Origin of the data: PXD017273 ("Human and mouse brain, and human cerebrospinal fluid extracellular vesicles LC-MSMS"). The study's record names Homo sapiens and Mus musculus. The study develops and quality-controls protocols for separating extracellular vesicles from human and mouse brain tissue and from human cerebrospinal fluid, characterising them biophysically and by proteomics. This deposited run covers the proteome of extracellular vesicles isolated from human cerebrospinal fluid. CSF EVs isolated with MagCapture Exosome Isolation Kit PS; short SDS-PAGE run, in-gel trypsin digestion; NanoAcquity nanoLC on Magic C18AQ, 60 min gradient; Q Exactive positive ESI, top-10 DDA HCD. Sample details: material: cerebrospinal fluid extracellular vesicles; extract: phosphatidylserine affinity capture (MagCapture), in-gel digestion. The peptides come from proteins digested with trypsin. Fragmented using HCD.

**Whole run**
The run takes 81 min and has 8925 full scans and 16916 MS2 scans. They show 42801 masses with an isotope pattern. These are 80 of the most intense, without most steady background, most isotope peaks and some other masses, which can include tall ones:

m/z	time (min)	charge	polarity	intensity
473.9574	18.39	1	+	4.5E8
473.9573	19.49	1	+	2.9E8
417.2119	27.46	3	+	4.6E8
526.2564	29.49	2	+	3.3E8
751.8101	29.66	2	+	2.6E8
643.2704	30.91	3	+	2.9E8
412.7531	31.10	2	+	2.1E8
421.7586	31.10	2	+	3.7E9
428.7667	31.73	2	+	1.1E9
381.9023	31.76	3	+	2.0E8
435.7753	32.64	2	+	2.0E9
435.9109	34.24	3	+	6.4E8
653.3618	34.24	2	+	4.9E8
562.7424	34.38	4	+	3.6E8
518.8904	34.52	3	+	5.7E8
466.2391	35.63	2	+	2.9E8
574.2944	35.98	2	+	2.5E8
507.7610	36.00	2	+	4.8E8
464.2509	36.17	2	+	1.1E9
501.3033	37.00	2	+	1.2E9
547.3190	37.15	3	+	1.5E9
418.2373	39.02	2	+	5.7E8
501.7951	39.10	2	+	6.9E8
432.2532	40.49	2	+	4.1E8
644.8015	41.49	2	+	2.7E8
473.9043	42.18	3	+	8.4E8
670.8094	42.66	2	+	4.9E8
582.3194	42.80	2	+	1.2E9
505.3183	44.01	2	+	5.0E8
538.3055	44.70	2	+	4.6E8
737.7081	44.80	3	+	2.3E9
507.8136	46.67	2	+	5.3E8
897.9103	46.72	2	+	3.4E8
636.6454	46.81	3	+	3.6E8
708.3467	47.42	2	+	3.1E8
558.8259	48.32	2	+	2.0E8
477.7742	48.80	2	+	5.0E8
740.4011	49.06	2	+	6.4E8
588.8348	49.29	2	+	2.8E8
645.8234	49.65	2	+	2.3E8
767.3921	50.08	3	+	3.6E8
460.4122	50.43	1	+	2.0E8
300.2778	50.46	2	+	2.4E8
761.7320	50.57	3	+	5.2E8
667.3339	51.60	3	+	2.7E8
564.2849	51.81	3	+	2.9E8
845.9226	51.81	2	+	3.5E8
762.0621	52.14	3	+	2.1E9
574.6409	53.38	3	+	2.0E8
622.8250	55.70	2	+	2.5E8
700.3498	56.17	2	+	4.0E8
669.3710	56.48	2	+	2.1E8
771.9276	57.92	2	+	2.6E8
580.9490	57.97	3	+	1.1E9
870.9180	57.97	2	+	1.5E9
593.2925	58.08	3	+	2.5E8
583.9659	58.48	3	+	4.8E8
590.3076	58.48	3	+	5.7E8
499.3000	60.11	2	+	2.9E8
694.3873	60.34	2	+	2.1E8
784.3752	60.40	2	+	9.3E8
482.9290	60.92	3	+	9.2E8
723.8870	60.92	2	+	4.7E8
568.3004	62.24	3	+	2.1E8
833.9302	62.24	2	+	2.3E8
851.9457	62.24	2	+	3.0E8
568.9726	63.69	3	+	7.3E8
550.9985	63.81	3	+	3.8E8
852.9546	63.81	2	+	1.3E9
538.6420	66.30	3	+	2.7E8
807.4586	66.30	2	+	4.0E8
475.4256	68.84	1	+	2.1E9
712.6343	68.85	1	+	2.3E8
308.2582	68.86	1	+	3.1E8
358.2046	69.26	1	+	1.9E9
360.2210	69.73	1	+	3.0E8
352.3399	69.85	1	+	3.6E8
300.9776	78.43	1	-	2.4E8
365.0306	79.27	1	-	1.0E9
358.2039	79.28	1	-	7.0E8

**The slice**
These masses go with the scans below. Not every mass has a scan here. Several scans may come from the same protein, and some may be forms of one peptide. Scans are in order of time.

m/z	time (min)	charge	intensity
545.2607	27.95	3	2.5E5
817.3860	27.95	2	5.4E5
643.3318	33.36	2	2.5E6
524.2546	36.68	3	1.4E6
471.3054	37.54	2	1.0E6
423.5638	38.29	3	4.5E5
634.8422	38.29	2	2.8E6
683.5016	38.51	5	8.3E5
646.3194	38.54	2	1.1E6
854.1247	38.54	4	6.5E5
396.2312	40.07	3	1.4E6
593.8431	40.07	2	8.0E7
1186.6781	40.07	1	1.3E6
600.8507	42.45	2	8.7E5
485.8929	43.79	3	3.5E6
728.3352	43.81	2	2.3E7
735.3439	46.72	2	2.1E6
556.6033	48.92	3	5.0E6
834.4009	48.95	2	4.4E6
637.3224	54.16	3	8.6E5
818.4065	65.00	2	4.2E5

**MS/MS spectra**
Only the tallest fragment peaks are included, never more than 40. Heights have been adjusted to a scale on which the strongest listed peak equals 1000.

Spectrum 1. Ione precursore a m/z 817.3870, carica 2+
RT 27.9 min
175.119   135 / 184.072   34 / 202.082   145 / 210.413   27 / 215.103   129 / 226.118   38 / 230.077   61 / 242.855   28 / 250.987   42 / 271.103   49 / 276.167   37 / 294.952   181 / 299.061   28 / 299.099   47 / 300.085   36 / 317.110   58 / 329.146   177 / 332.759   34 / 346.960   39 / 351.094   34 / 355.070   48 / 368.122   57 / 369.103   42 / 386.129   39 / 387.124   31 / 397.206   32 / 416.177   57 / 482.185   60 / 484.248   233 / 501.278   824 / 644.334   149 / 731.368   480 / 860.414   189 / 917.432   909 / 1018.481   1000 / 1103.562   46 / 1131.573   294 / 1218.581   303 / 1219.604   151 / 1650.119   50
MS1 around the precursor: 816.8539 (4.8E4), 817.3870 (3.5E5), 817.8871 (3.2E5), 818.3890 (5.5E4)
Rank 1: VDNSSLTGESE(me)PQTR
ID confidence: fairly confident
Protein: Sodium/potassium-transporting ATPase subunit alpha-2 (ATP1A2, P50993) (or a close relative)
Peak assignments: 175.119: y1, 184.072: int NS-18, 202.082: int NS, 215.103: b2, 226.118: int PQ, 230.077: int DN, 276.167: y2, 299.099: int DNS-18, 317.110: int DNS, 329.146: b3, 416.177: b4, 484.248: y4-17, 501.278: y4, 644.334: y5, 731.368: y6, 860.414: y7, 917.432: y8, 1018.481: y9, 1131.573: y10

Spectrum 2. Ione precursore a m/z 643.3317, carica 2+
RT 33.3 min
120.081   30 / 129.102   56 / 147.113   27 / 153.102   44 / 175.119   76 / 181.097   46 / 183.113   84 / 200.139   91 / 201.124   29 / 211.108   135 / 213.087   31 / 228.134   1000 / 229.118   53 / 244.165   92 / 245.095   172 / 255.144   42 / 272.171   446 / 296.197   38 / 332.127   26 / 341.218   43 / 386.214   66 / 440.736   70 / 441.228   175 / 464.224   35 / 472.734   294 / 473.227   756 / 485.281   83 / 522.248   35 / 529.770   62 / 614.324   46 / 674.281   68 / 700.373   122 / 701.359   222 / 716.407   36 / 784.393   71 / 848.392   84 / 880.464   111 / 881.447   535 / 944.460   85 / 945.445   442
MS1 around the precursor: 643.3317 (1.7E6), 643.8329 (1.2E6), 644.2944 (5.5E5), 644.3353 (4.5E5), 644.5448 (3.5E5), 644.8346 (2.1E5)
Rank 1: LNIPM(ox)SQ(deam)VNPR
ID confidence: confident
Protein: Sodium/potassium-transporting ATPase subunit alpha-2 (ATP1A2, P50993)
Peak assignments: 175.119: y1, 200.139: a2, 201.124: int Q(deam)V-28, 211.108: b2-17, 228.134: b2, 229.118: int Q(deam)V, 245.095: int PM(ox), 255.144: y2-17, 272.171: y2, 332.127: int PM(ox)S, 341.218: b3, 386.214: y3, 441.228: y8-64(2+), 464.224: y8-18(2+), 473.227: y8(2+), 485.281: y4, 529.770: y9(2+), 614.324: y5, 674.281: int PM(ox)SQ(deam)VN, 701.359: y6, 784.393: y7-64, 848.392: y7, 881.447: y8-64, 945.445: y8

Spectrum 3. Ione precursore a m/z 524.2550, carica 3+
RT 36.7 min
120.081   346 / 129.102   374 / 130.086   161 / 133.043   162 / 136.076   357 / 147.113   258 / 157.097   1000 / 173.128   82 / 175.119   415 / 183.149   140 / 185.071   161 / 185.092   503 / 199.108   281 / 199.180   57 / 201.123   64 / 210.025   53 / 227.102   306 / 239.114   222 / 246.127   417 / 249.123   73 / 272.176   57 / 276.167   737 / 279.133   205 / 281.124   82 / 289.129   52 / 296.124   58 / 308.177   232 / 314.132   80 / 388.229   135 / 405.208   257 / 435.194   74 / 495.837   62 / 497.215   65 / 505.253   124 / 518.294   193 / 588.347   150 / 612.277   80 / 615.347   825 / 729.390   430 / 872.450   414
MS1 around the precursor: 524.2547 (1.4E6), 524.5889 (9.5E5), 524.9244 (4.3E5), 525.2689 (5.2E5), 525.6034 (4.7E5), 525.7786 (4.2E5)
Rank 1: SPEFTHE(me)NPLETR
ID confidence: fairly confident
Protein: Sodium/potassium-transporting ATPase subunit alpha-2 (ATP1A2, P50993)
Peak assignments: 120.081: immonium F, 157.097: a2, 175.119: y1, 185.092: b2, 199.108: int PE-28, 227.102: int PE, 239.114: int TH, 249.123: int FT, 276.167: y2, 281.124: int HE(me), 296.124: b3-18, 308.177: y5(2+), 314.132: b3, 405.208: y3, 505.253: y8(2+), 518.294: y4, 612.277: int PEFTH, 615.347: y5, 729.390: y6, 872.450: y7

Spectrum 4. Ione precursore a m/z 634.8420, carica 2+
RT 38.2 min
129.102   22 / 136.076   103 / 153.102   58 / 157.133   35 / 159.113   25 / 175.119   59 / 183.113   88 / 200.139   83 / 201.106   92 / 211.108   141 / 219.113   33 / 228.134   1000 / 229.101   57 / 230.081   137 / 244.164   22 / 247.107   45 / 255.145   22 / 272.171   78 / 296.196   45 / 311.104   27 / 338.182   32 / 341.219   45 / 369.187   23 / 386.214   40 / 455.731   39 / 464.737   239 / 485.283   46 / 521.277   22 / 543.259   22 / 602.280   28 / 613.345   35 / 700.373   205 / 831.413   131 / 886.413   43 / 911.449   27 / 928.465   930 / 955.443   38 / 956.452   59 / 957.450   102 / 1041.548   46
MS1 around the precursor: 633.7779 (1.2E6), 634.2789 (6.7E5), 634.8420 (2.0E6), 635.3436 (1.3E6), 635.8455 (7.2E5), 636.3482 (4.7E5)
Compared with scan 2, this peptide measures about 16.98 Da lighter. The peaks in common include scan 2's b2, b3, y1, y2, y3 and y4. Moved by the same mass, divided by the ion's charge: that scan's y7 to 831.413, y8 to 928.465, y8(2+) to 464.737, y9(2+) to 521.277.
Rank 1: LNIPMSQVNPR
ID confidence: confident
Protein: Sodium/potassium-transporting ATPase subunit alpha-2 (ATP1A2, P50993)
Peak assignments: 175.119: y1, 200.139: a2, 201.106: int PM-28, 211.108: b2-17, 228.134: b2, 229.101: int PM, 255.145: y2-17, 272.171: y2, 341.219: b3, 369.187: y3-17, 386.214: y3, 455.731: y8-18(2+), 464.737: y8(2+), 485.283: y4, 521.277: y9(2+), 543.259: int PMSQV, 613.345: y5, 700.373: y6, 831.413: y7, 928.465: y8, 1041.548: y9

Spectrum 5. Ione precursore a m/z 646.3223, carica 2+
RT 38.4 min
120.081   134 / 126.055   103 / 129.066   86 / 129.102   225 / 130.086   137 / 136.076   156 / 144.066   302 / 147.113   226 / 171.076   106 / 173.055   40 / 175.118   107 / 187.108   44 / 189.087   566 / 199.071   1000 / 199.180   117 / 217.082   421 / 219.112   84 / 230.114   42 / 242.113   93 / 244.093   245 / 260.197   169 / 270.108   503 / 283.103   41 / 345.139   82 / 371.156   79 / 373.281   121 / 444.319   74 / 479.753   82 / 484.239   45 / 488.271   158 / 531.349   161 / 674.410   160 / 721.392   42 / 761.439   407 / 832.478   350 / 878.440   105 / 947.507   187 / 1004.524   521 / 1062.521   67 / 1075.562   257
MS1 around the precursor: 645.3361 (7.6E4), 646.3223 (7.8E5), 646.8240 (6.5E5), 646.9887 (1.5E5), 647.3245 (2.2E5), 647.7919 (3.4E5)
Rank 1: DTAGDASE(me)SALLK
ID confidence: fairly confident
Protein: Sodium/potassium-transporting ATPase subunit alpha-2 (ATP1A2, P50993)
Peak assignments: 129.066: int AG, 129.102: y1-18, 130.086: y1-17, 147.113: y1, 173.055: int GD, 189.087: a2, 199.071: b2-18, 217.082: b2, 230.114: int TAG, 244.093: int AGD, 260.197: y2, 270.108: b3-18, 345.139: b4, 373.281: y3, 444.319: y4, 531.349: y5, 674.410: y6, 761.439: y7, 832.478: y8, 947.507: y9, 1004.524: y10, 1075.562: y11

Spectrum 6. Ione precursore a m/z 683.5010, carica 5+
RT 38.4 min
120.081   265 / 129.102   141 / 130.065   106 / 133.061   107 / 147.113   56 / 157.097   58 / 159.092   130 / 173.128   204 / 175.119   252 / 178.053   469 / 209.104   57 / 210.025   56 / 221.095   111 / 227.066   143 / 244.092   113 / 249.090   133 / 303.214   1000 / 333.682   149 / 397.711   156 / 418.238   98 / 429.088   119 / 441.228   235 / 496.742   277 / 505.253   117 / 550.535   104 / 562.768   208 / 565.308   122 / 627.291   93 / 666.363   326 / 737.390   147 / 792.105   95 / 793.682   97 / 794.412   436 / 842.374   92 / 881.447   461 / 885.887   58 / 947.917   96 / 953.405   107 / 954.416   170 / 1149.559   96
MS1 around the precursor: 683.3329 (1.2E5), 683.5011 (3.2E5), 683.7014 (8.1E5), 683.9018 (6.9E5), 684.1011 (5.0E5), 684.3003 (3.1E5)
Rank 1: M(ox)TVAHM(ox)WFDNQIHEADTTEDQSGATFDKR
ID confidence: confident
Protein: Sodium/potassium-transporting ATPase subunit alpha-2 (ATP1A2, P50993)
Peak assignments: 120.081: immonium F, 159.092: immonium W, 175.119: y1, 209.104: int AH, 221.095: a2, 244.092: int DQ, 249.090: b2, 303.214: y2, 333.682: y5(2+), 397.711: y7(2+), 418.238: y3, 441.228: y8(2+), 496.742: y9-17(2+), 505.253: y9(2+), 562.768: y10(2+), 565.308: y4, 627.291: y11(2+), 666.363: y5, 737.390: y6, 794.412: y7, 842.374: y22(3+), 881.447: y8, 885.887: y16(2+), 953.405: y24(3+), 954.416: y17(2+)

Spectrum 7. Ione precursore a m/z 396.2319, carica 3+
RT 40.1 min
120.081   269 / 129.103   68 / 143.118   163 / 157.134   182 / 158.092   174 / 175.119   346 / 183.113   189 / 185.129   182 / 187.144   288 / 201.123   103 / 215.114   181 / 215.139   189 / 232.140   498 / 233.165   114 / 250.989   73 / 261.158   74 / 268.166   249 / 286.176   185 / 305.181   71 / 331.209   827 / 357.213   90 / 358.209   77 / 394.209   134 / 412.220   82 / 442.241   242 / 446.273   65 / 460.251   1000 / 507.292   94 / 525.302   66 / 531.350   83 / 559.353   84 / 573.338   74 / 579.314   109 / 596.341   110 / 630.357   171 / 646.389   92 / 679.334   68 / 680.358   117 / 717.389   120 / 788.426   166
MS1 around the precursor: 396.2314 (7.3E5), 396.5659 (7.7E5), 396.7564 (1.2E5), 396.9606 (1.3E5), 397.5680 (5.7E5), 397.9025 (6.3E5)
Rank 1: IATLASGLEVGR
ID confidence: confident
Protein: Sodium/potassium-transporting ATPase subunit alpha-2 (ATP1A2, P50993)
Peak assignments: 157.134: a2, 158.092: y1-17, 175.119: y1, 185.129: b2, 187.144: int TL-28, 215.114: y2-17, 215.139: int TL, 232.140: y2, 268.166: b3-18, 286.176: b3, 331.209: y3, 357.213: int ATLA, 442.241: y4-18, 460.251: y4, 573.338: y5, 596.341: b7-18, 630.357: y6, 717.389: y7, 788.426: y8

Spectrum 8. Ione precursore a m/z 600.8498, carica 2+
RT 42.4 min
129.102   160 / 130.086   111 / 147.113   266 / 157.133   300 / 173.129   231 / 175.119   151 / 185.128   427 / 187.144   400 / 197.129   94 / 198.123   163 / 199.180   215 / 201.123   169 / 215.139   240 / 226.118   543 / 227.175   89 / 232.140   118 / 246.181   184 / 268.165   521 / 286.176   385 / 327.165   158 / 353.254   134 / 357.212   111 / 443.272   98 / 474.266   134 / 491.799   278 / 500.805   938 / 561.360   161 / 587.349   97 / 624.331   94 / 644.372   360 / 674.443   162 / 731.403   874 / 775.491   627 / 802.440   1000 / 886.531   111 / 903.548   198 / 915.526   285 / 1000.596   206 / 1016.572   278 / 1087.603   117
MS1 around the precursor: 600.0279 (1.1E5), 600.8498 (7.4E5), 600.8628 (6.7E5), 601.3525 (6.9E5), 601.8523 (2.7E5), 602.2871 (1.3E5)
Compared with scan 7, this peptide measures about 14.01 Da heavier. Shared peaks include that scan's b2, b3, y1 and y2. Moved by the same mass: that scan's y4 to 474.266, y5 to 587.349, y6 to 644.372, y7 to 731.403, y8 to 802.440.
Rank 1: IATLASGLE(me)VGR
ID confidence: fairly confident
Protein: Sodium/potassium-transporting ATPase subunit alpha-2 (ATP1A2, P50993)
Peak assignments: 157.133: a2, 175.119: y1, 185.128: b2, 187.144: int TL-28, 197.129: int TL-18, 215.139: int TL, 232.140: y2, 268.165: b3-18, 286.176: b3, 357.212: int ATLA, 474.266: y4, 587.349: y5, 644.372: y6, 731.403: y7, 802.440: y8, 915.526: y9, 1016.572: y10, 1087.603: y11

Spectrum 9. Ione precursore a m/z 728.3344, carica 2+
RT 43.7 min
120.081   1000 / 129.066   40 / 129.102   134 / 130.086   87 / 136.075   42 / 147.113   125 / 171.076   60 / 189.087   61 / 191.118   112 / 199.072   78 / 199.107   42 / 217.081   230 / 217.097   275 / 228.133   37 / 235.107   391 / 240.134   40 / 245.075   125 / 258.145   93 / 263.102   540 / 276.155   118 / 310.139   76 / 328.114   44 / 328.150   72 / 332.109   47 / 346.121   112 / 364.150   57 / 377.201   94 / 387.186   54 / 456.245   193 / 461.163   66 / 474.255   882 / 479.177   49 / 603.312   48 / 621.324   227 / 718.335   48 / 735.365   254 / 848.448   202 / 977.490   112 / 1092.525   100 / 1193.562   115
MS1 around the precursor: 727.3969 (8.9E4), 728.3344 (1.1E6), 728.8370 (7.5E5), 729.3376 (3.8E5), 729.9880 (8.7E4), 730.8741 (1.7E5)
Rank 1: FDTDELNFPTEK
ID confidence: confident
Protein: Sodium/potassium-transporting ATPase subunit alpha-2 (ATP1A2, P50993)
Peak assignments: 120.081: immonium F, 129.102: y1-18, 130.086: y1-17, 147.113: y1, 189.087: int DT-28, 199.072: int DT-18, 199.107: int PT, 217.081: int DT, 228.133: int LN, 235.107: a2, 245.075: int DE, 258.145: y2-18, 263.102: b2, 276.155: y2, 310.139: int PTE-18, 328.114: int TDE-18, 328.150: int PTE, 332.109: int DTD, 346.121: int TDE, 364.150: b3, 377.201: y3, 456.245: y4-18, 461.163: b4-18, 474.255: y4, 479.177: b4, 603.312: y5-18, 621.324: y5, 718.335: y6-17, 735.365: y6, 848.448: y7, 977.490: y8, 1092.525: y9, 1193.562: y10

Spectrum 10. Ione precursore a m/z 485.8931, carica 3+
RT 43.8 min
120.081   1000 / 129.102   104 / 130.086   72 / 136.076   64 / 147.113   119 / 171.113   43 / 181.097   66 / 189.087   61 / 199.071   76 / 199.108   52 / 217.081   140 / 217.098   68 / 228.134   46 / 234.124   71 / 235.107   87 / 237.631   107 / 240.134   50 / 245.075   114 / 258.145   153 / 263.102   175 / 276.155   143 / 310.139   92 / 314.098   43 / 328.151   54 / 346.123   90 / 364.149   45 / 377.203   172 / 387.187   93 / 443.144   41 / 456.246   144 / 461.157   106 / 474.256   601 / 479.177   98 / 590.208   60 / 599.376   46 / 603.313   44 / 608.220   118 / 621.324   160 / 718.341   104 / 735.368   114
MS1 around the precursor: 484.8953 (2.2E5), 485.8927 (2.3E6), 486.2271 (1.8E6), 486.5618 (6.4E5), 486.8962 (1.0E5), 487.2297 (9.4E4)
Same neutral mass as scan 9, at another charge and at about the same time. Shared peaks include scan 9's b3, b4, y1, y2, y3, y4, y5 and y6.
Rank 1: FDTDELNFPTEK
ID confidence: confident
Protein: Sodium/potassium-transporting ATPase subunit alpha-2 (ATP1A2, P50993)
Peak assignments: 120.081: immonium F, 129.102: y1-18, 130.086: y1-17, 147.113: y1, 171.113: int PT-28, 181.097: int PT-18, 189.087: int DT-28, 199.071: int DT-18, 199.108: int PT, 217.081: int DT, 228.134: int LN, 235.107: a2, 237.631: y4(2+), 245.075: int DE, 258.145: y2-18, 263.102: b2, 276.155: y2, 310.139: int PTE-18, 328.151: int PTE, 346.123: int TDE, 364.149: b3, 377.203: y3, 456.246: y4-18, 474.256: y4, 479.177: b4, 590.208: b5-18, 603.313: y5-18, 608.220: b5, 621.324: y5, 718.341: y6-17, 735.368: y6

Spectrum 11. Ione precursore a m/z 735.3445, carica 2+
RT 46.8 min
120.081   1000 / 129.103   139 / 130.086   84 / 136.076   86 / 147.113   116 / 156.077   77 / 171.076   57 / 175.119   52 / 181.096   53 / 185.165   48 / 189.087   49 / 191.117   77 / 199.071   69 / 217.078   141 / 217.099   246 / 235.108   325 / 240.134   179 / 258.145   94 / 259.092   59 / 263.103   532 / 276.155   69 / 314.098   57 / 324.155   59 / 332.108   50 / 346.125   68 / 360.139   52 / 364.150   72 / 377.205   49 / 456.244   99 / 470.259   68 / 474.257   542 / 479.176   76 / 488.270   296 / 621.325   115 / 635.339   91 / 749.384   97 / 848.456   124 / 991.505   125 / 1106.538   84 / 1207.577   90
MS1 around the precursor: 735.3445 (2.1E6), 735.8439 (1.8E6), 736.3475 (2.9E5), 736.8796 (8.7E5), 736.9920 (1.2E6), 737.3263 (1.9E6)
Against scan 10, this peptide measures about 14.02 Da heavier. The peaks in common include that scan's b2, b3, b4, y1, y2, y3, y4 and y5.
Rank 1: FDTDE(me)LNFPTEK
ID confidence: fairly confident
Protein: Sodium/potassium-transporting ATPase subunit alpha-2 (ATP1A2, P50993)
Peak assignments: 120.081: immonium F, 129.103: y1-18, 130.086: y1-17, 147.113: y1, 235.108: a2, 258.145: y2-18, 259.092: int DE(me), 263.103: b2, 276.155: y2, 314.098: int DTD-18, 332.108: int DTD, 360.139: int TDE(me), 364.150: b3, 377.205: y3, 456.244: y4-18, 474.257: y4, 479.176: b4, 621.325: y5, 848.456: y7, 991.505: y8, 1106.538: y9, 1207.577: y10

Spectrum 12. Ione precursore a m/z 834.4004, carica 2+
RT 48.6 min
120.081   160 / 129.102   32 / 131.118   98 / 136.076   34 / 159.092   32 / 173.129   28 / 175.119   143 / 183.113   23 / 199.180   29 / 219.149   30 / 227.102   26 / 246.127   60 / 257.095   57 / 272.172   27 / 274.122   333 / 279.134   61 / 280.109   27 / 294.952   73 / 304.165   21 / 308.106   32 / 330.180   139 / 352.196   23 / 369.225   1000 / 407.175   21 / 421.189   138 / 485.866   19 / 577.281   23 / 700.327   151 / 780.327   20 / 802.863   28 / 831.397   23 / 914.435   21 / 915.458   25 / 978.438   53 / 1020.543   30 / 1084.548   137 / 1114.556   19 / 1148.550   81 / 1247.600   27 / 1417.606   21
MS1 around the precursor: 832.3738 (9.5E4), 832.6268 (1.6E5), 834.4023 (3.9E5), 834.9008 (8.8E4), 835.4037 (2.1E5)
Rank 1: LC(cam)FVGLM(ox)SM(ox)IDPPR
ID confidence: confident
Protein: Sodium/potassium-transporting ATPase subunit alpha-2 (ATP1A2, P50993) (or a close relative)
Peak assignments: 120.081: immonium F, 175.119: y1, 246.127: a2, 272.172: y2, 274.122: b2, 280.109: int C(cam)F-28, 304.165: int FVG, 308.106: int C(cam)F, 352.196: y3-17, 369.225: y3, 407.175: int C(cam)FV, 421.189: b3, 577.281: b5, 831.397: y7, 914.435: y8-64, 978.438: y8, 1084.548: y10-64, 1148.550: y10

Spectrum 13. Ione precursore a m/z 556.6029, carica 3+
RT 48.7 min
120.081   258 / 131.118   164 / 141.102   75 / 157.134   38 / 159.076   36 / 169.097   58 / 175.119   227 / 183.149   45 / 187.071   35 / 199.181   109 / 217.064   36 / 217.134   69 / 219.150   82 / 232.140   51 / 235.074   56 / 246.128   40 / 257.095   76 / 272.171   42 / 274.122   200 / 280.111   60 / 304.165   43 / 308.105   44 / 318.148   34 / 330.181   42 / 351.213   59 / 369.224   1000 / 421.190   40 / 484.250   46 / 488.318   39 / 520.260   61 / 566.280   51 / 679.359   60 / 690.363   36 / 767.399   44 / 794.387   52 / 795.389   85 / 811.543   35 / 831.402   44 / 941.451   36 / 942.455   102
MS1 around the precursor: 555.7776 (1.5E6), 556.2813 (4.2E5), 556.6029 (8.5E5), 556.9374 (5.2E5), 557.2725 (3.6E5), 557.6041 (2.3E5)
Same neutral mass as scan 12, at another charge and at about the same time. The peaks in common include that scan's b2, b3, y1, y2, y3 and y7.
Rank 1: LC(cam)FVGLM(ox)SM(ox)IDPPR
ID confidence: confident
Protein: Sodium/potassium-transporting ATPase subunit alpha-2 (ATP1A2, P50993) (or a close relative)
Peak assignments: 120.081: immonium F, 175.119: y1, 217.064: int M(ox)S-18, 235.074: int M(ox)S, 246.128: a2, 272.171: y2, 274.122: b2, 280.111: int C(cam)F-28, 304.165: int FVG, 308.105: int C(cam)F, 318.148: int GLM(ox), 351.213: y3-18, 369.224: y3, 421.190: b3, 484.250: y4, 520.260: b4, 690.363: b6, 767.399: y7-64, 831.402: y7

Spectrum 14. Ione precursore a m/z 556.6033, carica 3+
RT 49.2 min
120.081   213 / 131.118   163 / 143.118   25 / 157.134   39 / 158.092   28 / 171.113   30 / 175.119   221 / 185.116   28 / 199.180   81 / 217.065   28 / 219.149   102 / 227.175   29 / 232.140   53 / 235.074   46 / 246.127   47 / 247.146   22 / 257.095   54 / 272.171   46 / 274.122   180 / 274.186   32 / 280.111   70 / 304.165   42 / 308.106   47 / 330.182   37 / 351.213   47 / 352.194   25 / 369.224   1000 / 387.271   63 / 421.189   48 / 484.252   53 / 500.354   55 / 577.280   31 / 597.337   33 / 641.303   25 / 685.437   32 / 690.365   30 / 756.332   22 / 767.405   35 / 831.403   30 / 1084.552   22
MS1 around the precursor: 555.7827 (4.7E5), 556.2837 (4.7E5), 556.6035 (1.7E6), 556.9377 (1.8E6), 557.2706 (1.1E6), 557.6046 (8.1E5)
Same precursor as scan 13. The peaks in common include that scan's b2, b3, b6, y1, y2, y3, y4 and y7.
Rank 1: LC(cam)FVGLM(ox)SM(ox)IDPPR
ID confidence: confident
Protein: Sodium/potassium-transporting ATPase subunit alpha-2 (ATP1A2, P50993) (or a close relative)
Peak assignments: 120.081: immonium F, 143.118: int GL-28, 158.092: y1-17, 171.113: int GL, 175.119: y1, 185.116: y3(2+), 217.065: int M(ox)S-18, 235.074: int M(ox)S, 246.127: a2, 272.171: y2, 274.122: b2, 280.111: int C(cam)F-28, 304.165: int FVG, 308.106: int C(cam)F, 351.213: y3-18, 352.194: y3-17, 369.224: y3, 421.189: b3, 484.252: y4, 577.280: b5, 597.337: y5, 690.365: b6, 767.405: y7-64, 831.403: y7, 1084.552: y10-64

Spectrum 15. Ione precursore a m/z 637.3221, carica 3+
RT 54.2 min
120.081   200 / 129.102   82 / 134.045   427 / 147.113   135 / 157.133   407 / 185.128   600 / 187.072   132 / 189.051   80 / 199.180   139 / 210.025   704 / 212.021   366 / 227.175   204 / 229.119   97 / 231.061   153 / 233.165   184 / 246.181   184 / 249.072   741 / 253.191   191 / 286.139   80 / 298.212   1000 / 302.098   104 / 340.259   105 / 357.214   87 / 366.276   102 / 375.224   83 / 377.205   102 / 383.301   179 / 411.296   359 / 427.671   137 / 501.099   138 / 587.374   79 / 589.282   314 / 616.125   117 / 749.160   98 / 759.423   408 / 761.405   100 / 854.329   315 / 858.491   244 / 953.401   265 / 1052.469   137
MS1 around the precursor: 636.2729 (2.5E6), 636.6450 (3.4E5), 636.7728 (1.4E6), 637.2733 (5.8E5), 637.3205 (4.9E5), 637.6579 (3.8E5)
Rank 1: M(ox)QINAEEVVVGDLVEVK with a sodium ion in place of a proton (+21.982 Da) (unlocalised)
ID confidence: fairly confident
Protein: Sodium/potassium-transporting ATPase subunit alpha-2 (ATP1A2, P50993)
Peak assignments: 129.102: y1-18, 147.113: y1, 246.181: y2, 286.139: int GDL, 298.212: int VVV, 357.214: y3-18, 375.224: y3, 587.374: y5, 759.423: y7, 854.329: b7, 858.491: y8, 953.401: b8, 1052.469: b9

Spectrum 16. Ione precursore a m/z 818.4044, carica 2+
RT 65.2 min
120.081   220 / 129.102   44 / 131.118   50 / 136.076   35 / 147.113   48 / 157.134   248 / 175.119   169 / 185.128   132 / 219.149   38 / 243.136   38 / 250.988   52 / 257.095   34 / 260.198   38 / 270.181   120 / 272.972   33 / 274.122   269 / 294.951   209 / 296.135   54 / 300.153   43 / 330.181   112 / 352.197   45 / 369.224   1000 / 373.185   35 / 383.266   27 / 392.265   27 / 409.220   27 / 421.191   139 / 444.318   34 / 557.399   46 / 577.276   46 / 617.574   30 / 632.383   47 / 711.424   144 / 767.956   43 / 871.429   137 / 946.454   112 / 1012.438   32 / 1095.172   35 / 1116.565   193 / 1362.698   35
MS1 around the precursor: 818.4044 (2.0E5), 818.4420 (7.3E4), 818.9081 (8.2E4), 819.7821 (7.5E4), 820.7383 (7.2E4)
Relative to scan 12, this peptide measures about 31.99 Da lighter. The peaks in common include scan 12's b2, b3, b5, y1 and y3. Shifted by that mass: scan 12's y8 to 946.454, y10 to 1116.565.
Rank 1: LC(cam)FVGLMSMIDPPR
ID confidence: confident
Protein: Sodium/potassium-transporting ATPase subunit alpha-2 (ATP1A2, P50993) (or a close relative)
Peak assignments: 120.081: immonium F, 175.119: y1, 270.181: int VGL, 274.122: b2, 352.197: y3-17, 369.224: y3, 421.191: b3, 577.276: b5, 946.454: y8, 1116.565: y10, 1362.698: y12

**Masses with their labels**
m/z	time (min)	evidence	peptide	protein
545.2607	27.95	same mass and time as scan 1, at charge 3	VDNSSLTGESE(me)PQTR	ATP1A2 (or a close relative)
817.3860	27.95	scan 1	VDNSSLTGESE(me)PQTR	ATP1A2 (or a close relative)
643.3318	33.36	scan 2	LNIPM(ox)SQ(deam)VNPR	ATP1A2
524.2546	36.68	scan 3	SPEFTHE(me)NPLETR	ATP1A2
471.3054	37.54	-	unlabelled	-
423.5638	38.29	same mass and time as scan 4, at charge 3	LNIPMSQVNPR	ATP1A2
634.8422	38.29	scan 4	LNIPMSQVNPR	ATP1A2
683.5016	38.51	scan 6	M(ox)TVAHM(ox)WFDNQIHEADTTEDQSGATFDKR	ATP1A2
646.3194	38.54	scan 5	DTAGDASE(me)SALLK	ATP1A2
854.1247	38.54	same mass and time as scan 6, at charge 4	M(ox)TVAHM(ox)WFDNQIHEADTTEDQSGATFDKR	ATP1A2
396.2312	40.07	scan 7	IATLASGLEVGR	ATP1A2
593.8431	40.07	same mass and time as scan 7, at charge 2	IATLASGLEVGR	ATP1A2
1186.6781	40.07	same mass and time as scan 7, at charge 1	IATLASGLEVGR	ATP1A2
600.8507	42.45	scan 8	IATLASGLE(me)VGR	ATP1A2
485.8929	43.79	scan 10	FDTDELNFPTEK	ATP1A2
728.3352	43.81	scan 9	FDTDELNFPTEK	ATP1A2
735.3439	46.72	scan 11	FDTDE(me)LNFPTEK	ATP1A2
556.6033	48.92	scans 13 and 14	LC(cam)FVGLM(ox)SM(ox)IDPPR	ATP1A2 (or a close relative)
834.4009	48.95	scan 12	LC(cam)FVGLM(ox)SM(ox)IDPPR	ATP1A2 (or a close relative)
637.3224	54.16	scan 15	M(ox)QINAEEVVVGDLVEVK plus a sodium ion in place of a proton (+21.982 Da), site not determined	ATP1A2
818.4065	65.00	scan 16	LC(cam)FVGLMSMIDPPR	ATP1A2 (or a close relative)

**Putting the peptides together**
- Scans 1, 2, 3, 4, 5, 6, 7, 8, 9, 10, 11, 12, 13, 14, 15 and 16: 9 peptides of Sodium/potassium-transporting ATPase subunit alpha-2 (ATP1A2, P50993). These scans cover residues 176-192, 211-238, 268-279, 384-412, 444-456, 568-593 and 645-655 of its 1020 residues. 2 of the peptides could also come from a close relative.